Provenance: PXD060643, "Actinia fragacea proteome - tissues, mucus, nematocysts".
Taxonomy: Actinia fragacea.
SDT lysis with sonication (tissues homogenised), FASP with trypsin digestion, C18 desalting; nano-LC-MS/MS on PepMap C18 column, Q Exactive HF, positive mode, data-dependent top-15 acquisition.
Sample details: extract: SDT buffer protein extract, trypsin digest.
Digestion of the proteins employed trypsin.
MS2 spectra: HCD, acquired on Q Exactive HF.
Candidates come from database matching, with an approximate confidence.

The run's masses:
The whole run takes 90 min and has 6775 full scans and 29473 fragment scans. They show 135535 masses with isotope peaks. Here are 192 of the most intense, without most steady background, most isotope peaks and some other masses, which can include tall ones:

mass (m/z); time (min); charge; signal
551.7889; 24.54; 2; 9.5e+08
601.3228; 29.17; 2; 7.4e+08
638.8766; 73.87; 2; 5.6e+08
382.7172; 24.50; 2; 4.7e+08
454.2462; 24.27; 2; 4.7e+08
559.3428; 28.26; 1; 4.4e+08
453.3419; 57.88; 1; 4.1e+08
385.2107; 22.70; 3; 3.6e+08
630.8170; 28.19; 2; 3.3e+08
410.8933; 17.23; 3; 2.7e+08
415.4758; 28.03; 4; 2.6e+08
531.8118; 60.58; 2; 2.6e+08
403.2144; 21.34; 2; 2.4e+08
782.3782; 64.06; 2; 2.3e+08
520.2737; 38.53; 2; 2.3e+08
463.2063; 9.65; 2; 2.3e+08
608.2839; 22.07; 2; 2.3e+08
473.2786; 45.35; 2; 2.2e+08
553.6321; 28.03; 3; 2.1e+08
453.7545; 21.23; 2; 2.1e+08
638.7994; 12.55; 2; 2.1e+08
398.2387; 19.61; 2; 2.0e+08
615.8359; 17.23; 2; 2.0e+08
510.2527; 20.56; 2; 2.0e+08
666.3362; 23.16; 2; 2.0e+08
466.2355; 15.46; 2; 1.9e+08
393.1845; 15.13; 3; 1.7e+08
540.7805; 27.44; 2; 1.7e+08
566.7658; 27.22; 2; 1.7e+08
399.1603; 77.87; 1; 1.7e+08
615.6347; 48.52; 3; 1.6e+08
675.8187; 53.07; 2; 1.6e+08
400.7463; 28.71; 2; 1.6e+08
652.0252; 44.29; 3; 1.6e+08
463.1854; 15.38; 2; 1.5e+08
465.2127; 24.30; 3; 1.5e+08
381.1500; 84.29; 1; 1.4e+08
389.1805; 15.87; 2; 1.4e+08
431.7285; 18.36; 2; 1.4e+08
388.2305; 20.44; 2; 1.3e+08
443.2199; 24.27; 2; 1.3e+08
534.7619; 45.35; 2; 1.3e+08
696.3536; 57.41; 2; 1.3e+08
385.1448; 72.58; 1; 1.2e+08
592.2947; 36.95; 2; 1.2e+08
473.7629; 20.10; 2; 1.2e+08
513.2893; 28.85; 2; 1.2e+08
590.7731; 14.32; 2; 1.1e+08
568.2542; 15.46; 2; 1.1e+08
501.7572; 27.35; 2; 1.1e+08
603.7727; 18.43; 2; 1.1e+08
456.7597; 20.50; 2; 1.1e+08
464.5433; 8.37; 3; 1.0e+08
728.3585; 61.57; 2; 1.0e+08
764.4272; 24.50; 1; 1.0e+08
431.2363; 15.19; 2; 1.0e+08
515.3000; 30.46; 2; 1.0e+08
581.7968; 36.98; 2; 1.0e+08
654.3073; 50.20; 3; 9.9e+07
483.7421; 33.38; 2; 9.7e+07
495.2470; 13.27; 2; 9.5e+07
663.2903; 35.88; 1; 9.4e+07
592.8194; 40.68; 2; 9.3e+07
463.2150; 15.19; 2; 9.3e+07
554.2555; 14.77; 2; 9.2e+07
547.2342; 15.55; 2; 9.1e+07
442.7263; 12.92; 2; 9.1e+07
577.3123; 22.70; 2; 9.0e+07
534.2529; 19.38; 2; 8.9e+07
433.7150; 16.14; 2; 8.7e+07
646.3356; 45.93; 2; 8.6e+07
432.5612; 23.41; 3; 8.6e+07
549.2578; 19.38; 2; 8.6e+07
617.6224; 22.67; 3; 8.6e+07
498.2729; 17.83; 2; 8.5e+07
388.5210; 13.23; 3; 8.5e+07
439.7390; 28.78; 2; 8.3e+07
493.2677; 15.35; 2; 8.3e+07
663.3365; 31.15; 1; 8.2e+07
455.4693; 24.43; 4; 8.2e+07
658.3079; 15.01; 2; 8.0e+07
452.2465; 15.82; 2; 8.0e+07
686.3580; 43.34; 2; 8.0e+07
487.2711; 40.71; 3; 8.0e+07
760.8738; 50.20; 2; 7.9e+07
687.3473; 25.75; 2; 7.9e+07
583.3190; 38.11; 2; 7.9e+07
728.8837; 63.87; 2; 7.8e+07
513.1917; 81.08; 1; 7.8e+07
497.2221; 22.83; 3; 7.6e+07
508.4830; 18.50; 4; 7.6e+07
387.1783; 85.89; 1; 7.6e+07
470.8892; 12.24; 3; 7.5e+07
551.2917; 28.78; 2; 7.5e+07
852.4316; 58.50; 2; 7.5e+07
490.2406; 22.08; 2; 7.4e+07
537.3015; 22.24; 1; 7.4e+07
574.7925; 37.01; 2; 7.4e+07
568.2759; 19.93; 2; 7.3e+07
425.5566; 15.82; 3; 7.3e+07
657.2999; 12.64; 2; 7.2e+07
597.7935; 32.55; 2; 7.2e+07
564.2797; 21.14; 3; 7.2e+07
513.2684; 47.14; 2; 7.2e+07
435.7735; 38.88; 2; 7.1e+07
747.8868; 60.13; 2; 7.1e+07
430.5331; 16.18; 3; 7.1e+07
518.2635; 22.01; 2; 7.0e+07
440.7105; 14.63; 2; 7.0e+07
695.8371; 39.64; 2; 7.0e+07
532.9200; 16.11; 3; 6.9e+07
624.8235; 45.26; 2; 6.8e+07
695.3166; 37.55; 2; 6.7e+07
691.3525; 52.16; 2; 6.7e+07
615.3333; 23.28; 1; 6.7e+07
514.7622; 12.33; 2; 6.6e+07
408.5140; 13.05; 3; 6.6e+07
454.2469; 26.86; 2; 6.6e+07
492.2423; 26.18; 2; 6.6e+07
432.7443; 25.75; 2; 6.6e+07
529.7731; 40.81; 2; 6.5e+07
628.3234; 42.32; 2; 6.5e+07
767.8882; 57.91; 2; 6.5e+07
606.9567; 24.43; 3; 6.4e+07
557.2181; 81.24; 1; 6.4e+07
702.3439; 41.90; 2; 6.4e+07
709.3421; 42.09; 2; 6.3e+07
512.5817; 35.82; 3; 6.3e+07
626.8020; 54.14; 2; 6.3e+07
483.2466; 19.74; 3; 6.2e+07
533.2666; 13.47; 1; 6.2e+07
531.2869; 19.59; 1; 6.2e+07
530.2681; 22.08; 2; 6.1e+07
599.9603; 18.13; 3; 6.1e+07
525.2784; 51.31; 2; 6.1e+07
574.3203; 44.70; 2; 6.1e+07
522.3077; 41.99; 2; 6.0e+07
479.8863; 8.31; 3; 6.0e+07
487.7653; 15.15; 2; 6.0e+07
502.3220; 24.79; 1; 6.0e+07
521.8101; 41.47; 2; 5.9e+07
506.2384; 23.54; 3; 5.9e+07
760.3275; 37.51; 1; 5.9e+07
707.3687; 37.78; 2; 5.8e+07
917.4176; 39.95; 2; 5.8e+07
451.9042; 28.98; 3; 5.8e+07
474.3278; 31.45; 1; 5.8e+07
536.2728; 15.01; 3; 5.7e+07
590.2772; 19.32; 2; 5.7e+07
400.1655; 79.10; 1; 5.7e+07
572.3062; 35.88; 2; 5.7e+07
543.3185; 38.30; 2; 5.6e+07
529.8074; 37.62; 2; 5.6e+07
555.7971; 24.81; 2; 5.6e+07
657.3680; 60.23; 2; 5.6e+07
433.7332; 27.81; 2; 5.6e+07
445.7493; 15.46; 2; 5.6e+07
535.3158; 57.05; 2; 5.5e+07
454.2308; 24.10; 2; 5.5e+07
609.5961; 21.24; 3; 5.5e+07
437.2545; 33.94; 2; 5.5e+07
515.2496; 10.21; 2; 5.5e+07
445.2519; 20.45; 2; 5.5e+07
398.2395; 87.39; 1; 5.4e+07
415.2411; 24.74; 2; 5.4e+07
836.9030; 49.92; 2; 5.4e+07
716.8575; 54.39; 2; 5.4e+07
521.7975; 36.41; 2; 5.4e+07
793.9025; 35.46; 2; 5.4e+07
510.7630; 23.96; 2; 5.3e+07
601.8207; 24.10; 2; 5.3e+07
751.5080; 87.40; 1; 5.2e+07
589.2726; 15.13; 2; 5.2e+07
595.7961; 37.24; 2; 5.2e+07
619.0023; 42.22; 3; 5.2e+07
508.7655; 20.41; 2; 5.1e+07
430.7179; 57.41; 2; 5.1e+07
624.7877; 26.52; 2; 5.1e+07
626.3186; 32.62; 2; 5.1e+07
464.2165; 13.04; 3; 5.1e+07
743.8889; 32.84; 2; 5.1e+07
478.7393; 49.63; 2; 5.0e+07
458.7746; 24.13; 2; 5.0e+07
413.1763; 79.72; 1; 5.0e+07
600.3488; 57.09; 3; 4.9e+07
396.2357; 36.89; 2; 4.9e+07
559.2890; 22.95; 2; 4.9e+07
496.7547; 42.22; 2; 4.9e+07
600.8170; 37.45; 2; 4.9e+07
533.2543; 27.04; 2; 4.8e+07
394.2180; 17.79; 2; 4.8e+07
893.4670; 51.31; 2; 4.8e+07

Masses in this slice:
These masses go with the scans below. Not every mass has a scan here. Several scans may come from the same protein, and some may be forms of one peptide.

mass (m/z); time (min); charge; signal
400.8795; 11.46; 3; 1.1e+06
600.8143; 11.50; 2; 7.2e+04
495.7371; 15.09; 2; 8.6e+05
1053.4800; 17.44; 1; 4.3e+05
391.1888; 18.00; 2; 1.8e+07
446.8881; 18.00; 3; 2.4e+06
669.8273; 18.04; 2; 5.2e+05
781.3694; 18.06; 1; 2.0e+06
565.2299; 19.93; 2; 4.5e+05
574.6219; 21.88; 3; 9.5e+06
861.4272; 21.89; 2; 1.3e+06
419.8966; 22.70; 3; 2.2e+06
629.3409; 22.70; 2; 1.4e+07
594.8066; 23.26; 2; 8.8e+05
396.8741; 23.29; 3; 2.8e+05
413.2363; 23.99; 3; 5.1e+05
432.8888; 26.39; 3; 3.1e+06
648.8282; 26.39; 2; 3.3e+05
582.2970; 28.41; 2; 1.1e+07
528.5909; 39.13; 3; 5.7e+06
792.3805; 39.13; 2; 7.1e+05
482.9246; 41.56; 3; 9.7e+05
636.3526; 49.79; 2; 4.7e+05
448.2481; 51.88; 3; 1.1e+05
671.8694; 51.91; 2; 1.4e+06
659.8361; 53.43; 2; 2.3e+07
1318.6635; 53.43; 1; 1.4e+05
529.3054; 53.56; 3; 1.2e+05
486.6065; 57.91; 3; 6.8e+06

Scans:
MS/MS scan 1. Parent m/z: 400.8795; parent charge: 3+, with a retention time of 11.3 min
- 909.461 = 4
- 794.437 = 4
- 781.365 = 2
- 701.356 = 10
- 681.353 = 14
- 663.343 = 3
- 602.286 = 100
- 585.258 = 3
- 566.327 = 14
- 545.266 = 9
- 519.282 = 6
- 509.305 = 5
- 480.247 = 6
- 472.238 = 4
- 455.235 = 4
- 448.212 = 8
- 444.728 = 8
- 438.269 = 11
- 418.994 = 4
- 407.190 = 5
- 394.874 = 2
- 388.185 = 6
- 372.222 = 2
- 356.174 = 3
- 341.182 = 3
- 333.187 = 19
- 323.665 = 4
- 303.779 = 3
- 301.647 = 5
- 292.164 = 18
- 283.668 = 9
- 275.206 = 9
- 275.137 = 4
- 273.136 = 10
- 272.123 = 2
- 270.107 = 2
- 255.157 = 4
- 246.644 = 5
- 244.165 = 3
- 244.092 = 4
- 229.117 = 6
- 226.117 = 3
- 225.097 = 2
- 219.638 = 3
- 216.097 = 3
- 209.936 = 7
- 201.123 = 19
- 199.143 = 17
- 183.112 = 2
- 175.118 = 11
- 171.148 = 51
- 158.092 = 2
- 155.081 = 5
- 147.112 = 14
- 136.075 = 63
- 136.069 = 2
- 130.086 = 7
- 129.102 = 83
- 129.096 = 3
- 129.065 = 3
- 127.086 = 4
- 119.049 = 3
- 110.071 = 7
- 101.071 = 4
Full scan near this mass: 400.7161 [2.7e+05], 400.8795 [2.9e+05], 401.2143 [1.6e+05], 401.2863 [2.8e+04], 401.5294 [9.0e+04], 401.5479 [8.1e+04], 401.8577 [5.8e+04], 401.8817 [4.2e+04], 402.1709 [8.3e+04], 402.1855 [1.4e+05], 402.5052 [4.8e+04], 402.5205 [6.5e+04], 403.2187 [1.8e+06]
Candidates:
1. YKDLDGAYKK	confident
Matched peaks:
mz,ion
147.112,y1+
275.206,y2+
438.269,y3+
219.638,y3++
509.305,y4+
255.157,y4++
566.327,y5+
283.668,y5++
681.353,y6+
341.182,y6++
794.437,y7+
909.461,y8+
455.235,y8++
519.282,y9++
292.164,b2+
407.190,b3+
129.102,y1-H2O+
130.086,y1-NH3+
246.644,y4-NH3++
663.343,y6-H2O+
275.137,b2-NH3+
394.874,parent-H2O+++
244.092,internal DGA
472.238,internal KDLD
136.075,immonium Y

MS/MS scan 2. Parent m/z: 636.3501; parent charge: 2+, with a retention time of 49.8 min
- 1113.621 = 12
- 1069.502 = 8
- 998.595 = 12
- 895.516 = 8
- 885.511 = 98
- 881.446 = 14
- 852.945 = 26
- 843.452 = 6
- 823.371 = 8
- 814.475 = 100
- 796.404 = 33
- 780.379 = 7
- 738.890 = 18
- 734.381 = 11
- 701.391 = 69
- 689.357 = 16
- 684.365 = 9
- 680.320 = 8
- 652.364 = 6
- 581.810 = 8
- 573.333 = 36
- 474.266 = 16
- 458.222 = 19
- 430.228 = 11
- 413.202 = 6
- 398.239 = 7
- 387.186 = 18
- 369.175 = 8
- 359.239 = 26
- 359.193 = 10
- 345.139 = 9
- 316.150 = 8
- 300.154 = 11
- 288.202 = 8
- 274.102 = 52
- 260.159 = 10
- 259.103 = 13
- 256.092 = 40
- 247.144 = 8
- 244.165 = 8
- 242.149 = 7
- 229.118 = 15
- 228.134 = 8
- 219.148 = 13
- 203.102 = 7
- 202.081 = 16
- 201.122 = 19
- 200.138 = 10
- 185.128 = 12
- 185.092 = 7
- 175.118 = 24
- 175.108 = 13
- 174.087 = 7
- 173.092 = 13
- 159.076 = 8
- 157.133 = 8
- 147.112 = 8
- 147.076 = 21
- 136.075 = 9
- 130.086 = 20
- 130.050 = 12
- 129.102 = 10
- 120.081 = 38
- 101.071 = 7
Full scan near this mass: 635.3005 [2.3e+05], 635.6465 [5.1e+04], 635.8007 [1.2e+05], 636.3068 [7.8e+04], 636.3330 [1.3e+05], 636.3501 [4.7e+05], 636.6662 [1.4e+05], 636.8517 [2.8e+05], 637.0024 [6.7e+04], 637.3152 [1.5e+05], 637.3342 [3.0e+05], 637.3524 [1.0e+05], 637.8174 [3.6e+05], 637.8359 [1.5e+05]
Candidates:
1. ASDLALQVDALR	confident
Matched peaks:
mz,ion
175.118,y1+
288.202,y2+
359.239,y3+
474.266,y4+
573.333,y5+
701.391,y6+
814.475,y7+
885.511,y8+
998.595,y9+
1113.621,y10+
159.076,b2+
274.102,b3+
387.186,b4+
458.222,b5+
684.365,y6-NH3+
256.092,b3-H2O+
369.175,b4-H2O+
359.193,a4+
430.228,a5+
157.133,internal LA-CO
185.128,internal LA
200.138,internal QV-CO
201.122,internal DL-CO
228.134,internal QV
229.118,internal DL
242.149,internal LQ
300.154,internal DLA
316.150,internal SDL
101.071,immonium Q

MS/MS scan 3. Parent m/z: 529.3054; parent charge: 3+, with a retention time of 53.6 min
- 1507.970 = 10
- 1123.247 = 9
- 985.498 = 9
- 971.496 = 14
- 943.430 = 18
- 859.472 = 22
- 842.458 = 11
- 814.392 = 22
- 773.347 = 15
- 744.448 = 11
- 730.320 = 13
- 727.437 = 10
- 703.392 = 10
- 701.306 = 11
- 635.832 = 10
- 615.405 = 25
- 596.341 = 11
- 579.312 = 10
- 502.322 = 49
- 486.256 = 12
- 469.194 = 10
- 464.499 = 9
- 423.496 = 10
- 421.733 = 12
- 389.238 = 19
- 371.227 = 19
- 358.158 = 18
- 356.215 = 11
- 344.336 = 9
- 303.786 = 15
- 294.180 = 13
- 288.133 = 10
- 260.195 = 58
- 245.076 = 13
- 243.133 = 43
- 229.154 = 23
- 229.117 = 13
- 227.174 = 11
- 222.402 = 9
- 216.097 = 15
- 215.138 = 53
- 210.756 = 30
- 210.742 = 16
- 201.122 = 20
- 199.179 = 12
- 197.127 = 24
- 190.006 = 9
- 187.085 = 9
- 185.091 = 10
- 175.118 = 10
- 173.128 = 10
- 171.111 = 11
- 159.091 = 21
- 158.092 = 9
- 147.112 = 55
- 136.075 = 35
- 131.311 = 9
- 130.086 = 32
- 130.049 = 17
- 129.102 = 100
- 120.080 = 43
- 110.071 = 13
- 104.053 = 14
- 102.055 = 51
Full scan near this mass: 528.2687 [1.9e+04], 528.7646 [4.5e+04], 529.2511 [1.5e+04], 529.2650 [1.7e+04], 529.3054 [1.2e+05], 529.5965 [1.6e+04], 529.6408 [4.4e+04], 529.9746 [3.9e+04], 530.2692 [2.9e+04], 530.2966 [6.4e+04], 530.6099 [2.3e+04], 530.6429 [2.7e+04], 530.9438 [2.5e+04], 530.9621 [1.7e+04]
Candidates: no reliable match

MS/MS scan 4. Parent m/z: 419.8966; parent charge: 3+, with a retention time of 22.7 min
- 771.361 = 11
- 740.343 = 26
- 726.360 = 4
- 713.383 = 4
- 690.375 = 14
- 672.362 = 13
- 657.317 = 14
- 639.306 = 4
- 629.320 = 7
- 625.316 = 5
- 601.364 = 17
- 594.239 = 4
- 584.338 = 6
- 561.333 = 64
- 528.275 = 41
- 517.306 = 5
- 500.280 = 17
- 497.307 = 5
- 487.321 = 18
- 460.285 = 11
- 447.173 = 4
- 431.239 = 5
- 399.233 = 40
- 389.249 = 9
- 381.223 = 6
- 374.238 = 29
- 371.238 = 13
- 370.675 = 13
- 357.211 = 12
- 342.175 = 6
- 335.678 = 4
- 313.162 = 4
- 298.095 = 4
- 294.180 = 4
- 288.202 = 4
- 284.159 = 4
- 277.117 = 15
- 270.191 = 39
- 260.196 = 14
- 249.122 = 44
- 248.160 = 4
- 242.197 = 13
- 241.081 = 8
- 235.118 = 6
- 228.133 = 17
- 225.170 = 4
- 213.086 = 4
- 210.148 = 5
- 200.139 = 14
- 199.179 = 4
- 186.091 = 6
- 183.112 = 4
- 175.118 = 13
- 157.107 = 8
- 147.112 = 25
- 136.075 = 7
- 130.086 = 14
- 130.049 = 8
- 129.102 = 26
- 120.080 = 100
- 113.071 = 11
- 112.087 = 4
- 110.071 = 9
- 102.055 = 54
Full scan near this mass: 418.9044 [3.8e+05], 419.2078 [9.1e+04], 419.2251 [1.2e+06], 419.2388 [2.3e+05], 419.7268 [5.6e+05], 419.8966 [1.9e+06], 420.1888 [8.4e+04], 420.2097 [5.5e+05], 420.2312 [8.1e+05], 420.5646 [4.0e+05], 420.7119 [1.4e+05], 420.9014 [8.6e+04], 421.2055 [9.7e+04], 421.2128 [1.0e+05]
Candidates:
1. RLEEENINLK	confident
Matched peaks:
mz,ion
147.112,y1+
260.196,y2+
374.238,y3+
487.321,y4+
601.364,y5+
270.191,b2+
399.233,b3+
528.275,b4+
657.317,b5+
771.361,b6+
129.102,y1-H2O+
130.086,y1-NH3+
357.211,y3-NH3+
584.338,y5-NH3+
713.383,y6-NH3+
381.223,b3-H2O+
639.306,b5-H2O+
242.197,a2+
371.238,a3+
500.280,a4+
629.320,a5+
342.175,internal NIN
102.055,immonium E
112.087,immonium R-NH3

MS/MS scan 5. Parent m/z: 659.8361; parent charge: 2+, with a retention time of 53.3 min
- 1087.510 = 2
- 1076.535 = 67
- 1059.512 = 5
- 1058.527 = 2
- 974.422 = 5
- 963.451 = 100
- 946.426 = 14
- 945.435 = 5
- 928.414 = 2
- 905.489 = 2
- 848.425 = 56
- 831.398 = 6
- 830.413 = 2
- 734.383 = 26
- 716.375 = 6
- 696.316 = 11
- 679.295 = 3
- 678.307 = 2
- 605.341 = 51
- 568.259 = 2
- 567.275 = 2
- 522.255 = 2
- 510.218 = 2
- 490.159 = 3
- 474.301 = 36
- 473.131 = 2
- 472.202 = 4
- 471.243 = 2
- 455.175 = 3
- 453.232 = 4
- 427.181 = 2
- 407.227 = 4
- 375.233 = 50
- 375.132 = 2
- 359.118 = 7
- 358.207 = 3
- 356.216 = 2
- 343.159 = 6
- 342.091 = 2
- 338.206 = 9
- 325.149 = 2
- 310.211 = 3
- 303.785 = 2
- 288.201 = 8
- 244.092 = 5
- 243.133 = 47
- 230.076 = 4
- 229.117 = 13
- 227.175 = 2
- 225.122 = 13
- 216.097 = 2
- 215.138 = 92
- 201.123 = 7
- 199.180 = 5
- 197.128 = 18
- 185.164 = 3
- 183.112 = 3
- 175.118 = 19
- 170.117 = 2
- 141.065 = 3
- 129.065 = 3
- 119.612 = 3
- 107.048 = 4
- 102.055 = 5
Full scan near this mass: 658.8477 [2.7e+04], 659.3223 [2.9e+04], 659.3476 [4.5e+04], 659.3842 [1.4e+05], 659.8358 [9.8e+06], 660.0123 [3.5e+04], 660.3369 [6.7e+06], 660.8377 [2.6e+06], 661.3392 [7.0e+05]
Candidates:
1. ELLDNEMVSLR	confident
Matched peaks:
mz,ion
175.118,y1+
288.201,y2+
375.233,y3+
474.301,y4+
605.341,y5+
734.383,y6+
848.425,y7+
963.451,y8+
1076.535,y9+
243.133,b2+
356.216,b3+
471.243,b4+
358.207,y3-NH3+
716.375,y6-H2O+
830.413,y7-H2O+
831.398,y7-NH3+
945.435,y8-H2O+
946.426,y8-NH3+
1058.527,y9-H2O+
1059.512,y9-NH3+
225.122,b2-H2O+
338.206,b3-H2O+
453.232,b4-H2O+
567.275,b5-H2O+
568.259,b5-NH3+
696.316,b6-H2O+
102.055,a1+
215.138,a2+
183.112,internal SL-H2O
199.180,internal LL-CO
201.123,internal SL
216.097,internal NE-CO
227.175,internal LL
229.117,internal LD
230.076,internal DN
244.092,internal NE
343.159,internal LDN
359.118,internal DNE
375.132,internal NEM
472.202,internal LDNE
490.159,internal DNEM

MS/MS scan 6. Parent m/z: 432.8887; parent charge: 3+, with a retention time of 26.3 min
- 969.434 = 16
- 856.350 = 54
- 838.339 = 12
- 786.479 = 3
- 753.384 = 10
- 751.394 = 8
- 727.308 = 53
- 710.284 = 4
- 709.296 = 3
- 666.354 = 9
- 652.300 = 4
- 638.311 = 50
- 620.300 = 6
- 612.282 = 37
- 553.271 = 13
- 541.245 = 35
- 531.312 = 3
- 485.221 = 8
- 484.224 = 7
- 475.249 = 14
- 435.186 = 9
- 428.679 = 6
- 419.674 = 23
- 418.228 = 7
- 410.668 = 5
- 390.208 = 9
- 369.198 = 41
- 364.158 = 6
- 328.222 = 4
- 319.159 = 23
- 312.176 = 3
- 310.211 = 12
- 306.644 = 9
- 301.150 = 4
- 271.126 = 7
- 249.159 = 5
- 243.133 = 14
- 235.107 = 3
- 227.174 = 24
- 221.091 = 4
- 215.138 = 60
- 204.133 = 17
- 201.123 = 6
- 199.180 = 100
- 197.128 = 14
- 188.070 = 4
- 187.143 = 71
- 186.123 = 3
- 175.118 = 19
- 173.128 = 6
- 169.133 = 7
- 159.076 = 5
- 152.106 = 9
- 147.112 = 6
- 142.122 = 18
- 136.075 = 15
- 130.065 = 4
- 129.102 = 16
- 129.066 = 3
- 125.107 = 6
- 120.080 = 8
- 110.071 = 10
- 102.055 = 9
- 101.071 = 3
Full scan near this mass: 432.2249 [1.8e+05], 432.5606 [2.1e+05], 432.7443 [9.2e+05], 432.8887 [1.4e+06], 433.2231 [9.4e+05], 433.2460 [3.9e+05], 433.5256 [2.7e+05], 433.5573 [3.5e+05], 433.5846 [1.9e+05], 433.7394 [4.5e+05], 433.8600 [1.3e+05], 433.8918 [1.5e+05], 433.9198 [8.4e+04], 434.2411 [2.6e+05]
Candidates:
1. LTIIEN(+0.98)AGDGHR	confident
Matched peaks:
mz,ion
175.118,y1+
312.176,y2+
369.198,y3+
484.224,y4+
541.245,y5+
271.126,y5++
612.282,y6+
306.644,y6++
727.308,y7+
364.158,y7++
856.350,y8+
428.679,y8++
969.434,y9+
485.221,y9++
215.138,b2+
328.222,b3+
709.296,y7-H2O+
710.284,y7-NH3+
838.339,y8-H2O+
419.674,y8-H2O++
197.128,b2-H2O+
310.211,b3-H2O+
187.143,a2+
101.071,internal AG-CO
129.066,internal AG
199.180,internal II-CO
227.174,internal II
243.133,internal IE
102.055,immonium E
110.071,immonium H

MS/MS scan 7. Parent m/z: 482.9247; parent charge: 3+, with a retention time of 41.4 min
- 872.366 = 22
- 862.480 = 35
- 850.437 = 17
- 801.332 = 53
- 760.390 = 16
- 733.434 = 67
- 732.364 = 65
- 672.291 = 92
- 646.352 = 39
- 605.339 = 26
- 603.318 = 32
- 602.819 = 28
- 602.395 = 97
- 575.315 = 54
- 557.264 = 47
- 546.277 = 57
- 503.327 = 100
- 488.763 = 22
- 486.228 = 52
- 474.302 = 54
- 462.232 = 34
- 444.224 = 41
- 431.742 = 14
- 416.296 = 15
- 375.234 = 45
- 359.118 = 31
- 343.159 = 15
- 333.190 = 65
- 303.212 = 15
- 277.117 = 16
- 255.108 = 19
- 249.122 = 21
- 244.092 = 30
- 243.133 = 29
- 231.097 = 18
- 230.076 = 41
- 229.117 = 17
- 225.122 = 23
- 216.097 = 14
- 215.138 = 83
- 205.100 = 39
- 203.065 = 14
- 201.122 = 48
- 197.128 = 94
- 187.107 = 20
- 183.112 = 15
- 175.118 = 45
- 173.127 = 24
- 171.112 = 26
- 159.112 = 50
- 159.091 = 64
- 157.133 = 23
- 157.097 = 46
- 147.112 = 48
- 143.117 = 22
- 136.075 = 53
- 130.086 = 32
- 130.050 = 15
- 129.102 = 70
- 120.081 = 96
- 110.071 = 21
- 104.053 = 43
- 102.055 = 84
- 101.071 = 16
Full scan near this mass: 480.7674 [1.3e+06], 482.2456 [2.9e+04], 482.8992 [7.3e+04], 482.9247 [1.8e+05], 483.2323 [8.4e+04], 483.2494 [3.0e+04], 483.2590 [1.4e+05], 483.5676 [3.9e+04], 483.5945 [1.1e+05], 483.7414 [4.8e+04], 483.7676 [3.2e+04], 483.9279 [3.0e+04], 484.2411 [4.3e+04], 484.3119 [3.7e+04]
Compared with scan 5, the neutral mass is about 128.09 Da heavier. The peaks in common include scan 5's b2+. Shifted by that mass: scan 5's y1+ to 303.212 (y2+ here), y2+ to 416.296 (y3+ here), y3+ to 503.327 (y4+ here), y4+ to 602.395 (y5+ here), y5+ to 733.434 (y6+ here).
Candidates:
1. ELLDNEMVSLRK	confident
Matched peaks:
mz,ion
147.112,y1+
303.212,y2+
416.296,y3+
503.327,y4+
602.395,y5+
733.434,y6+
862.480,y7+
431.742,y7++
488.763,y8++
546.277,y9++
602.819,y10++
243.133,b2+
129.102,y1-H2O+
130.086,y1-NH3+
225.122,b2-H2O+
102.055,a1+
215.138,a2+
343.159,internal LDN
359.118,internal DNE
104.053,immonium M
603.318,y10++ 13C
Further peaks fit a co-eluting peptide: DRVDADEALEWK, 3+, precursor 482.90. Ions: y2+ 333.190, y3+ 462.232, b4+ 486.228, b5+ 557.264, y4+ 575.315, y5+ 646.352, b6+ 672.291, b7+ 801.332, b8+ 872.366

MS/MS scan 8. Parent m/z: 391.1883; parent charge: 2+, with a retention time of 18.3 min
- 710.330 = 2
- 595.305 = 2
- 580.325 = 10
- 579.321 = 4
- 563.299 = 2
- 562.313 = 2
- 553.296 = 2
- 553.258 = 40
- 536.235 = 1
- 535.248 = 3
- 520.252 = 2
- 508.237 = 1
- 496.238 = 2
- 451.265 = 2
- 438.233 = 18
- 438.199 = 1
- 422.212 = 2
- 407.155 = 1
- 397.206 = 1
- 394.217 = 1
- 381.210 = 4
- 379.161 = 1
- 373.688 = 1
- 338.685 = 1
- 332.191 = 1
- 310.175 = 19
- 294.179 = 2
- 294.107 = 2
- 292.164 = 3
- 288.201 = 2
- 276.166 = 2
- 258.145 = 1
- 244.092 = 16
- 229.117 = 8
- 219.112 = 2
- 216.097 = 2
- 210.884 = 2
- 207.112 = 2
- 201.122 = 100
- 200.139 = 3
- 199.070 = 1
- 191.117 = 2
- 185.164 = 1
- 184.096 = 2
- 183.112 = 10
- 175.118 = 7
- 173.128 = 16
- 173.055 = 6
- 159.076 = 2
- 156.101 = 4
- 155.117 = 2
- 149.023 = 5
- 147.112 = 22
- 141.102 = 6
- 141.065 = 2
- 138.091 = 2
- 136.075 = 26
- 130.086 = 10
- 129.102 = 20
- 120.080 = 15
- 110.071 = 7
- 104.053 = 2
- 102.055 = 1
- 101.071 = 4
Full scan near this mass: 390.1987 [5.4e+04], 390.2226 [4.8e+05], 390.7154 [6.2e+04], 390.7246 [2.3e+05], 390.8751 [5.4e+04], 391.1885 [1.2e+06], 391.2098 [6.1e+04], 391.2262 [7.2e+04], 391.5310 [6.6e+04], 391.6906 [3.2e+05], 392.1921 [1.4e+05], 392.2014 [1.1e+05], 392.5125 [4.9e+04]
Candidates:
1. DLDGAYK	confident
Matched peaks:
mz,ion
147.112,y1+
310.175,y2+
381.210,y3+
438.233,y4+
553.258,y5+
229.117,b2+
129.102,y1-H2O+
130.086,y1-NH3+
292.164,y2-H2O+
535.248,y5-H2O+
536.235,y5-NH3+
201.122,a2+
173.055,internal DG
244.092,internal DGA
407.155,internal DGAY
136.075,immonium Y

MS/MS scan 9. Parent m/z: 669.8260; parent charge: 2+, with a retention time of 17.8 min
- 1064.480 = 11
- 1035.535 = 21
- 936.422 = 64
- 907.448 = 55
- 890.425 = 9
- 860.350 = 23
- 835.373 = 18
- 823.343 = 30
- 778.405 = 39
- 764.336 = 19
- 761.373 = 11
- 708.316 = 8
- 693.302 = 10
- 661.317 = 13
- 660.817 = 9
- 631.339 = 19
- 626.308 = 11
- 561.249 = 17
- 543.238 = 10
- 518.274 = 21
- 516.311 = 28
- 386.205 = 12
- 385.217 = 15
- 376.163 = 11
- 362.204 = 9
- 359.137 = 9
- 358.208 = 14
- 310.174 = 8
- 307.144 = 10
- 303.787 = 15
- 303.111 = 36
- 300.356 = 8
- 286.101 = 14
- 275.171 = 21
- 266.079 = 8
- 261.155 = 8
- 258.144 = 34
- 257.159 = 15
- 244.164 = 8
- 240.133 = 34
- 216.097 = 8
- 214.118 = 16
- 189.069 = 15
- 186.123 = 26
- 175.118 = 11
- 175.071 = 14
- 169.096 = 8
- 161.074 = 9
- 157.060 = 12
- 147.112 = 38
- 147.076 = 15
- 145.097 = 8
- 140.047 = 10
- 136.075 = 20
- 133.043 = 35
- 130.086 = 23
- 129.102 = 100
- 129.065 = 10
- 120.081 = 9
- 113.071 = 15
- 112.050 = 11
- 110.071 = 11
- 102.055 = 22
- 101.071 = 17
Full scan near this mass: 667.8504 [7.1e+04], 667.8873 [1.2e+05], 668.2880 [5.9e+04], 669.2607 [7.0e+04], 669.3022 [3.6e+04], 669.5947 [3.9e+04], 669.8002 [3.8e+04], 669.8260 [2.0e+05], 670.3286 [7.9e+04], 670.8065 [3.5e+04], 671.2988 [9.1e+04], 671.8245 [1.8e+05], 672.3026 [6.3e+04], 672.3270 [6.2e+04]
Candidates:
1. SSEKEFDLQQK	confident
Matched peaks:
mz,ion
147.112,y1+
275.171,y2+
516.311,y4+
631.339,y5+
778.405,y6+
907.448,y7+
1035.535,y8+
518.274,y8++
626.308,y10++
175.071,b2+
561.249,b5+
708.316,b6+
823.343,b7+
936.422,b8+
1064.480,b9+
129.102,y1-H2O+
130.086,y1-NH3+
257.159,y2-H2O+
258.144,y2-NH3+
385.217,y3-H2O+
386.205,y3-NH3+
761.373,y6-NH3+
890.425,y7-NH3+
157.060,b2-H2O+
286.101,b3-H2O+
543.238,b5-H2O+
147.076,a2+
660.817,parent-H2O++
661.317,parent-NH3++
101.071,immonium Q
102.055,immonium E
120.081,immonium F

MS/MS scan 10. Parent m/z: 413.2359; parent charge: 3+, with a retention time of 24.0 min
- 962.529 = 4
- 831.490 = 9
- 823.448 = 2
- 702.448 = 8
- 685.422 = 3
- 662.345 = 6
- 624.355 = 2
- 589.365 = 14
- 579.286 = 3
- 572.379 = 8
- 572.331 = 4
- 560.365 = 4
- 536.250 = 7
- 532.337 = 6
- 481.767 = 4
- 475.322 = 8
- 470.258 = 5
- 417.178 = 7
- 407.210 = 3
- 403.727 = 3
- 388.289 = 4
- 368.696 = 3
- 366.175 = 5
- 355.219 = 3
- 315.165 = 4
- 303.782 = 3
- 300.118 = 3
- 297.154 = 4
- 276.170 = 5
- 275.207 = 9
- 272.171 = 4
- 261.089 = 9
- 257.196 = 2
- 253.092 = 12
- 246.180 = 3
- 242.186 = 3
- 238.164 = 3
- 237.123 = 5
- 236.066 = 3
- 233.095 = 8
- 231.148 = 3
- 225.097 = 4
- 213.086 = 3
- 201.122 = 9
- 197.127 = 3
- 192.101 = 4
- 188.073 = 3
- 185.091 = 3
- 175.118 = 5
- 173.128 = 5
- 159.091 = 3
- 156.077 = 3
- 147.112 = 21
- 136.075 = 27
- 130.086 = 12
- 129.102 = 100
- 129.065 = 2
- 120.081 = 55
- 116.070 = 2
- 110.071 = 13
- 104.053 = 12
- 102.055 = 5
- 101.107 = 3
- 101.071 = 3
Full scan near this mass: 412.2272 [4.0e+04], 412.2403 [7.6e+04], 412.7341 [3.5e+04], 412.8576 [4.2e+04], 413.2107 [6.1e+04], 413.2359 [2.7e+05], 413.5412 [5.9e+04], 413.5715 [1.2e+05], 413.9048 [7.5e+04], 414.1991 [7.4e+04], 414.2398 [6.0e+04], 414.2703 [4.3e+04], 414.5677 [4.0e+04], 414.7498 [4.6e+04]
Candidates:
1. FKMEINSLKK	confident
Matched peaks:
mz,ion
147.112,y1+
275.207,y2+
388.289,y3+
475.322,y4+
238.164,y4++
589.365,y5+
702.448,y6+
831.490,y7+
962.529,y8+
481.767,y8++
276.170,b2+
407.210,b3+
536.250,b4+
129.102,y1-H2O+
130.086,y1-NH3+
257.196,y2-H2O+
685.422,y6-NH3+
297.154,internal INS-H2O
315.165,internal INS
101.107,immonium K
102.055,immonium E
104.053,immonium M
120.081,immonium F

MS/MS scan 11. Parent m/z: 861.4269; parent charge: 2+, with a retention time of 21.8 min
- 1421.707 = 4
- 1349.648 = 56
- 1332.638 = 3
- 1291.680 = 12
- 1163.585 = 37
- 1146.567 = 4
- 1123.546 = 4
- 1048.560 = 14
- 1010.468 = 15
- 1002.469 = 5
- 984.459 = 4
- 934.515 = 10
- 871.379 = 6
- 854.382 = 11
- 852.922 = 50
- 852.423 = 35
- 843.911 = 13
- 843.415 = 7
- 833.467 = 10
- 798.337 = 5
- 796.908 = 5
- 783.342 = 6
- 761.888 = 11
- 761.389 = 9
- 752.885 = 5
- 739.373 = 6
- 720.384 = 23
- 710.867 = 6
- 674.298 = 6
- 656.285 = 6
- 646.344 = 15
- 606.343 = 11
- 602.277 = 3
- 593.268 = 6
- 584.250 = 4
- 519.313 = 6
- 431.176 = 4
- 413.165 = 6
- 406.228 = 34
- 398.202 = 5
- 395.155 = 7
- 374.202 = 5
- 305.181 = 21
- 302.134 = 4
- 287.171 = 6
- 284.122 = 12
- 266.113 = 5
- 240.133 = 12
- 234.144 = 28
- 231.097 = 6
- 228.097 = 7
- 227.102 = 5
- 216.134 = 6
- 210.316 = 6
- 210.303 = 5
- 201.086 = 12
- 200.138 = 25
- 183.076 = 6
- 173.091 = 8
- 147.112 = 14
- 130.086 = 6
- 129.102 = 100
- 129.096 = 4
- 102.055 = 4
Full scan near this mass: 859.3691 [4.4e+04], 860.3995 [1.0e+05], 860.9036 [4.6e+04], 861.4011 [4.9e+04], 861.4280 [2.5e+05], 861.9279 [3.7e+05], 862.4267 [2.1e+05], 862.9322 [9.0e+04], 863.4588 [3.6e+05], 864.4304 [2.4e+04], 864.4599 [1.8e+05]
Candidates:
1. EATEKDNTINSLTASK	confident
Matched peaks:
mz,ion
147.112,y1+
234.144,y2+
305.181,y3+
406.228,y4+
519.313,y5+
606.343,y6+
720.384,y7+
833.467,y8+
934.515,y9+
1048.560,y10+
1163.585,y11+
1291.680,y12+
646.344,y12++
710.867,y13++
761.389,y14++
796.908,y15++
201.086,b2+
302.134,b3+
431.176,b4+
674.298,b6+
1002.469,b9+
602.277,b11++
129.102,y1-H2O+
130.086,y1-NH3+
216.134,y2-H2O+
287.171,y3-H2O+
1146.567,y11-NH3+
183.076,b2-H2O+
284.122,b3-H2O+
413.165,b4-H2O+
656.285,b6-H2O+
871.379,b8-H2O+
984.459,b9-H2O+
593.268,b11-H2O++
102.055,a1+
173.091,a2+
852.423,parent-H2O++
852.922,parent-NH3++
231.097,internal TE
761.888,y14++ 13C

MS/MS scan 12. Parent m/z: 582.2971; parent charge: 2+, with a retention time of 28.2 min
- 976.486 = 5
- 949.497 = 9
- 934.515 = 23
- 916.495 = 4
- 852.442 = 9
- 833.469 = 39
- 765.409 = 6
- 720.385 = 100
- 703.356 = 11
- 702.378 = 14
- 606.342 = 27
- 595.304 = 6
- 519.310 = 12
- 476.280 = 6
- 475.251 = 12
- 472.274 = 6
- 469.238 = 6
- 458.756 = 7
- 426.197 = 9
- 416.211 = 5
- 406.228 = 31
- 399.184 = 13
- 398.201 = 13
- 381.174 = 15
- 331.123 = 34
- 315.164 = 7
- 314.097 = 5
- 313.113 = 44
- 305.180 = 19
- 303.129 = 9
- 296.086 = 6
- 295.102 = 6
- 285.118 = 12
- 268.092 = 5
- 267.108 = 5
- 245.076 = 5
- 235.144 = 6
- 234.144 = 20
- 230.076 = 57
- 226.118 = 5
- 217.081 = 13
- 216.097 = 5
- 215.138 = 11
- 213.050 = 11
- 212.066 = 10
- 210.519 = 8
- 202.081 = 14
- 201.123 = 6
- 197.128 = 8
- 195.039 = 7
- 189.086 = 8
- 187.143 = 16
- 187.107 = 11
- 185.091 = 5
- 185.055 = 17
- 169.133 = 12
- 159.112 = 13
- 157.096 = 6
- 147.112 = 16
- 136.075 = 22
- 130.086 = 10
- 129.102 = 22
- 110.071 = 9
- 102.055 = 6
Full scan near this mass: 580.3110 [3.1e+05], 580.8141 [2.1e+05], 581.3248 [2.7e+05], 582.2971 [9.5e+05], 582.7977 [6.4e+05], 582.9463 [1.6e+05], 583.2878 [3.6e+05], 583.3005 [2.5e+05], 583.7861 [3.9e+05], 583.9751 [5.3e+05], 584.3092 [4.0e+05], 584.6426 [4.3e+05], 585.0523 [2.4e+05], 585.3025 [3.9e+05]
Relative to scan 11, this peptide measures about 558.26 Da lighter. Shared peaks include that scan's y2+, y3+, y4+, y5+, y6+, y7+, y8+ and y9+.
Candidates:
1. DNTINSLTASK	confident
Matched peaks:
mz,ion
147.112,y1+
234.144,y2+
305.180,y3+
406.228,y4+
519.310,y5+
606.342,y6+
720.385,y7+
833.469,y8+
934.515,y9+
230.076,b2+
331.123,b3+
129.102,y1-H2O+
130.086,y1-NH3+
702.378,y7-H2O+
703.356,y7-NH3+
458.756,y9-H2O++
212.066,b2-H2O+
213.050,b2-NH3+
313.113,b3-H2O+
314.097,b3-NH3+
426.197,b4-H2O+
202.081,a2+
303.129,a3+
187.143,internal TI-CO
197.128,internal TI-H2O
201.123,internal SL
215.138,internal TI
216.097,internal NT
315.164,internal INS
416.211,internal TINS

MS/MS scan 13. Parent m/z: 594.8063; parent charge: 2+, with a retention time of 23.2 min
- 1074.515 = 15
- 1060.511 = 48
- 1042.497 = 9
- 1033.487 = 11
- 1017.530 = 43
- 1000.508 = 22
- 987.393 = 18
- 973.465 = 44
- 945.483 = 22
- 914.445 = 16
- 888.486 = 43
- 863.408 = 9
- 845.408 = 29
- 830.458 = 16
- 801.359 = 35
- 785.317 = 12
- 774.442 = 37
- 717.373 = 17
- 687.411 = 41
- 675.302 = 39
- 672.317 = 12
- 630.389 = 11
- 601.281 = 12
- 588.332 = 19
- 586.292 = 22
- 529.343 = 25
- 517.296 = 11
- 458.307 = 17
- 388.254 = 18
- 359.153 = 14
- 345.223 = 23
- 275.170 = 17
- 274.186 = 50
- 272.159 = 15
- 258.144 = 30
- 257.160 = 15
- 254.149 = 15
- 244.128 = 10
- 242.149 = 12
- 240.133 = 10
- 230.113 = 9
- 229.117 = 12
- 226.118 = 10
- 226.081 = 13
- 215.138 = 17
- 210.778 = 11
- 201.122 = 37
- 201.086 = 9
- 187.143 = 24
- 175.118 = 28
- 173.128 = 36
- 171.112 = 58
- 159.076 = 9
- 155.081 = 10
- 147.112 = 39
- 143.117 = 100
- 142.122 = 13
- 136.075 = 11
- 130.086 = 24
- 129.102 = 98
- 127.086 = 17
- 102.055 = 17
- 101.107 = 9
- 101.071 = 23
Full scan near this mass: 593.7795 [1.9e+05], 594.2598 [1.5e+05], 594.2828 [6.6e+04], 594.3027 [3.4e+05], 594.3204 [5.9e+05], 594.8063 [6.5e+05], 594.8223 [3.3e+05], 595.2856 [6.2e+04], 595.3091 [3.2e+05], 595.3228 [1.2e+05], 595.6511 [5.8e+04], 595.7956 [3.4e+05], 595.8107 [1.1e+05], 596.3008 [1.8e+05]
Candidates:
1. KDDLEAELQK	confident
Matched peaks:
mz,ion
147.112,y1+
275.170,y2+
388.254,y3+
517.296,y4+
588.332,y5+
717.373,y6+
830.458,y7+
945.483,y8+
1060.511,y9+
244.128,b2+
359.153,b3+
601.281,b5+
672.317,b6+
801.359,b7+
914.445,b8+
1042.497,b9+
129.102,y1-H2O+
130.086,y1-NH3+
257.160,y2-H2O+
258.144,y2-NH3+
226.118,b2-H2O+
101.107,a1+
586.292,parent-NH3++
101.071,immonium Q
102.055,immonium E
Further peaks fit a co-eluting peptide: AVENSGTALAVR, 2+, precursor 594.32. Ions: b2+ 171.112, y1+ 175.118, y2+ 274.186, y3+ 345.223, y4+ 458.307, y5+ 529.343, y6+ 630.389, y7+ 687.411, y8+ 774.442, y9+ 888.486, y10+ 1017.530

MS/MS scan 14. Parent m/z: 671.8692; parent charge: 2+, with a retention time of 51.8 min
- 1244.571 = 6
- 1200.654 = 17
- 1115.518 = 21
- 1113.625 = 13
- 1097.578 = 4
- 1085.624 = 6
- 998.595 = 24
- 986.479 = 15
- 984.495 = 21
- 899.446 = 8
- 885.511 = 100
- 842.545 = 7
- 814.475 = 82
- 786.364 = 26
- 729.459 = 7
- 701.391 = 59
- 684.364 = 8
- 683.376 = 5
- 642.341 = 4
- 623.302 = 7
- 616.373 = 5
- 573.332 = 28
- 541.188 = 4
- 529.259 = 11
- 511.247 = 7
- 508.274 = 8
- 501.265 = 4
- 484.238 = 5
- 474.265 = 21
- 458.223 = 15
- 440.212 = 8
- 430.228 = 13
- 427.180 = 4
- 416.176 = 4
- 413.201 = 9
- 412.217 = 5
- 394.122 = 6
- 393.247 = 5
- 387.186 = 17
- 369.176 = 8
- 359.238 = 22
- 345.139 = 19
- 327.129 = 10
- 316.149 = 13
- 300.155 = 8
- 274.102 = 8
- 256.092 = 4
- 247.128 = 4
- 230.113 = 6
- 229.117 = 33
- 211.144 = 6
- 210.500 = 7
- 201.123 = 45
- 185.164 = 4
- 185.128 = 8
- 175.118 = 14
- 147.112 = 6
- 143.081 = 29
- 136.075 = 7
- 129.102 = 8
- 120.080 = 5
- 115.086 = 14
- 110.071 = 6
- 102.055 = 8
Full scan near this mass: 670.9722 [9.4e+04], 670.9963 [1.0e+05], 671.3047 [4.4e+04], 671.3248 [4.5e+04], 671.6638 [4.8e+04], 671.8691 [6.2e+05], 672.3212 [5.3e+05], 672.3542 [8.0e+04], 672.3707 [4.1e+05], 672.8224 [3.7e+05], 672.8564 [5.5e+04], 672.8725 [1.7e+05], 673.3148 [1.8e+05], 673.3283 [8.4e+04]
Relative to scan 2, the neutral mass is about 71.04 Da heavier. The peaks in common include that scan's y3+, y4+, y5+, y6+, y7+, y8+, y9+ and y10+. Shifted by that mass: scan 2's b2+ to 230.113 (b3+ here), b3+ to 345.139 (b4+ here), b4+ to 458.223 (b5+ here), b5+ to 529.259 (b6+ here).
Candidates:
1. AASDLALQVDALR	confident
Matched peaks:
mz,ion
175.118,y1+
359.238,y3+
474.265,y4+
573.332,y5+
701.391,y6+
814.475,y7+
885.511,y8+
998.595,y9+
1113.625,y10+
1200.654,y11+
143.081,b2+
230.113,b3+
345.139,b4+
458.223,b5+
529.259,b6+
642.341,b7+
984.495,b10+
683.376,y6-H2O+
684.364,y6-NH3+
327.129,b4-H2O+
440.212,b5-H2O+
511.247,b6-H2O+
115.086,a2+
430.228,a5+
501.265,a6+
185.128,internal LA
201.123,internal DL-CO
229.117,internal DL
256.092,internal ASD-H2O
274.102,internal ASD
300.155,internal DLA
316.149,internal SDL
387.186,internal ASDL

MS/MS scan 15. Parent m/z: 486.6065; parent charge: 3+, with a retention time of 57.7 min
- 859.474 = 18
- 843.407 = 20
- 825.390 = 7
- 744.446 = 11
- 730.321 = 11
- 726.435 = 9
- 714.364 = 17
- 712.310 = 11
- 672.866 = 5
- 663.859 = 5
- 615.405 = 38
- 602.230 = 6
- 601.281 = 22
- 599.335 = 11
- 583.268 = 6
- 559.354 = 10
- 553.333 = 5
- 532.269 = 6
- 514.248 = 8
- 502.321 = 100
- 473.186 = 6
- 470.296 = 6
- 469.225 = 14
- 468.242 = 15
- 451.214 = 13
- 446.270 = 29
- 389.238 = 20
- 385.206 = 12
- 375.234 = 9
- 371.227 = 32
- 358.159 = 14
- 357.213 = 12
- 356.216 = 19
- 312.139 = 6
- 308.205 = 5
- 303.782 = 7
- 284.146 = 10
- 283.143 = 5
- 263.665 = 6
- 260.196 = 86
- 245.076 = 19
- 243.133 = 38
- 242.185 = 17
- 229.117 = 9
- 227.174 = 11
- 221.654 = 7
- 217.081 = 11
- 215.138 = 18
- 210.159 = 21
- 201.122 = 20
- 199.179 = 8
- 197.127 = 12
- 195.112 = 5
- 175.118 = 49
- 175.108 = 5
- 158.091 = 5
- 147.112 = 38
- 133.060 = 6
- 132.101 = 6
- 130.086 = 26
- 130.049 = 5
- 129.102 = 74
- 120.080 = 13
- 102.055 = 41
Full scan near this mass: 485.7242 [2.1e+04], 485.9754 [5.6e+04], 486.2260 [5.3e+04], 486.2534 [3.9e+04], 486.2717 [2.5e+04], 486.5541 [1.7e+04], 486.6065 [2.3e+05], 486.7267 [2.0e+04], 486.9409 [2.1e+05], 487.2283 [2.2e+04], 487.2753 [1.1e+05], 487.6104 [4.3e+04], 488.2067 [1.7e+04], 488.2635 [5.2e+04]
Candidates: no reliable match

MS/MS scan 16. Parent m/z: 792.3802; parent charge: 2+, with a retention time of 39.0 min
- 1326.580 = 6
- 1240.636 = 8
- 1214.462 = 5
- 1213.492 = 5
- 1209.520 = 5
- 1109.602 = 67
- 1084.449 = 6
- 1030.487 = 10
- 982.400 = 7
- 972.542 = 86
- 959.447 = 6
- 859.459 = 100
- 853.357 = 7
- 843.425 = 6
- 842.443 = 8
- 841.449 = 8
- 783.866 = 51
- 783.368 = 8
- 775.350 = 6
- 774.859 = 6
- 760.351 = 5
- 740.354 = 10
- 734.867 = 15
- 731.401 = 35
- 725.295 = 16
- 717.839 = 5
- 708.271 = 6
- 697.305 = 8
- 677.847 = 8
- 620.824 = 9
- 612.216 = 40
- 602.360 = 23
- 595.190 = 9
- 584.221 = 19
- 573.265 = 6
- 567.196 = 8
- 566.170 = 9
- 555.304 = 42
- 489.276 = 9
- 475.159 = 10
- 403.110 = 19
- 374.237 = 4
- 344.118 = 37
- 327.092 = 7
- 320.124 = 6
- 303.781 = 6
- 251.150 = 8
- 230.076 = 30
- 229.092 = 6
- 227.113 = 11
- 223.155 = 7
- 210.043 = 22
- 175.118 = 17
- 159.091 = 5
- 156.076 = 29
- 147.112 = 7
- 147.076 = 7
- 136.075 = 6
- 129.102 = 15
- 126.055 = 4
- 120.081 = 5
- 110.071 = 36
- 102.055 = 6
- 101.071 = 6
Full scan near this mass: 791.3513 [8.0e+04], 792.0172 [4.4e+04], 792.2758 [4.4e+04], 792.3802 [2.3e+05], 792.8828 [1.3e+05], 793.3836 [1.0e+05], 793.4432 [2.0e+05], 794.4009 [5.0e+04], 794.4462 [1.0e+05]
Candidates:
1. DNNMHIQELNSLR	confident
Matched peaks:
mz,ion
175.118,y1+
489.276,y4+
602.360,y5+
731.401,y6+
859.459,y7+
972.542,y8+
1109.602,y9+
555.304,y9++
1240.636,y10+
620.824,y10++
677.847,y11++
734.867,y12++
230.076,b2+
344.118,b3+
475.159,b4+
612.216,b5+
725.295,b6+
853.357,b7+
982.400,b8+
1209.520,b10+
841.449,y7-H2O+
327.092,b3-NH3+
595.190,b5-NH3+
708.271,b6-NH3+
584.221,a5+
697.305,a6+
783.368,parent-H2O++
783.866,parent-NH3++
223.155,internal HI-CO
229.092,internal NN
251.150,internal HI
101.071,immonium Q
102.055,immonium E
110.071,immonium H

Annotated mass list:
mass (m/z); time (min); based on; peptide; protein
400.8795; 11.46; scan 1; YKDLDGAYKK; Major antigen-like (A0A6P8ILG1)
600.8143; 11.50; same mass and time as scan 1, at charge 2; YKDLDGAYKK; Major antigen-like (A0A6P8ILG1)
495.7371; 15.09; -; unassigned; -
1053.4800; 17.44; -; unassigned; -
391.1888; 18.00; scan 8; DLDGAYK; Major antigen-like (A0A6P8ILG1)
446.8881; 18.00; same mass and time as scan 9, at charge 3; SSEKEFDLQQK; Major antigen-like (A0A6P8ILG1)
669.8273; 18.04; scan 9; SSEKEFDLQQK; Major antigen-like (A0A6P8ILG1)
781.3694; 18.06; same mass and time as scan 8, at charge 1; DLDGAYK; Major antigen-like (A0A6P8ILG1)
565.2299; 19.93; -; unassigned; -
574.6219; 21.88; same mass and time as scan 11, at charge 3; EATEKDNTINSLTASK; Major antigen-like (A0A6P8ILG1)
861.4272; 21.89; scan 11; EATEKDNTINSLTASK; Major antigen-like (A0A6P8ILG1)
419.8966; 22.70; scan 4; RLEEENINLK; Major antigen-like (A0A6P8ILG1)
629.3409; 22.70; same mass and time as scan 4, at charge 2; RLEEENINLK; Major antigen-like (A0A6P8ILG1)
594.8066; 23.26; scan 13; KDDLEAELQK; Major antigen-like (A0A6P8ILG1)
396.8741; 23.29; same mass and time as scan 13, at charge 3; KDDLEAELQK; Major antigen-like (A0A6P8ILG1)
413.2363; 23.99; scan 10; FKMEINSLKK; Major antigen-like (A0A6P8ILG1)
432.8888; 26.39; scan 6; LTIIEN(+0.98)AGDGHR; Major antigen-like (A0A6P8ILG1)
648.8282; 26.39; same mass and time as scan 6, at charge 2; LTIIEN(+0.98)AGDGHR; Major antigen-like (A0A6P8ILG1)
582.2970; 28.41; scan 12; DNTINSLTASK; Major antigen-like (A0A6P8ILG1)
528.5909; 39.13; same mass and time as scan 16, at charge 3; DNNMHIQELNSLR; Major antigen-like (A0A6P8ILG1)
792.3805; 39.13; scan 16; DNNMHIQELNSLR; Major antigen-like (A0A6P8ILG1)
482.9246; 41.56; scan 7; ELLDNEMVSLRK; Major antigen-like (A0A6P8ILG1)
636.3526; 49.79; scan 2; ASDLALQVDALR; Major antigen-like (A0A6P8ILG1)
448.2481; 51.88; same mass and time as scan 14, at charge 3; AASDLALQVDALR; Major antigen-like (A0A6P8ILG1)
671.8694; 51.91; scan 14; AASDLALQVDALR; Major antigen-like (A0A6P8ILG1)
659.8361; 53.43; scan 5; ELLDNEMVSLR; Major antigen-like (A0A6P8ILG1)
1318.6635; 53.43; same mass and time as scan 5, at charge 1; ELLDNEMVSLR; Major antigen-like (A0A6P8ILG1)
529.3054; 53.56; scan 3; unassigned; -
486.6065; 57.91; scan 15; unassigned; -

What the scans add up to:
- Scans 1, 2, 4, 5, 6, 7, 8, 9, 10, 11, 12, 13, 14 and 16: 14 peptides of Major antigen-like (LOC116302485, A0A6P8ILG1, Actinia tenebrosa). These scans cover residues 1369-1384, 1566-1577, 1582-1591, 1604-1614, 1741-1753, 1763-1772, 1846-1858, 1990-1999, 2052-2061 and 2067-2078 of its 2835 residues.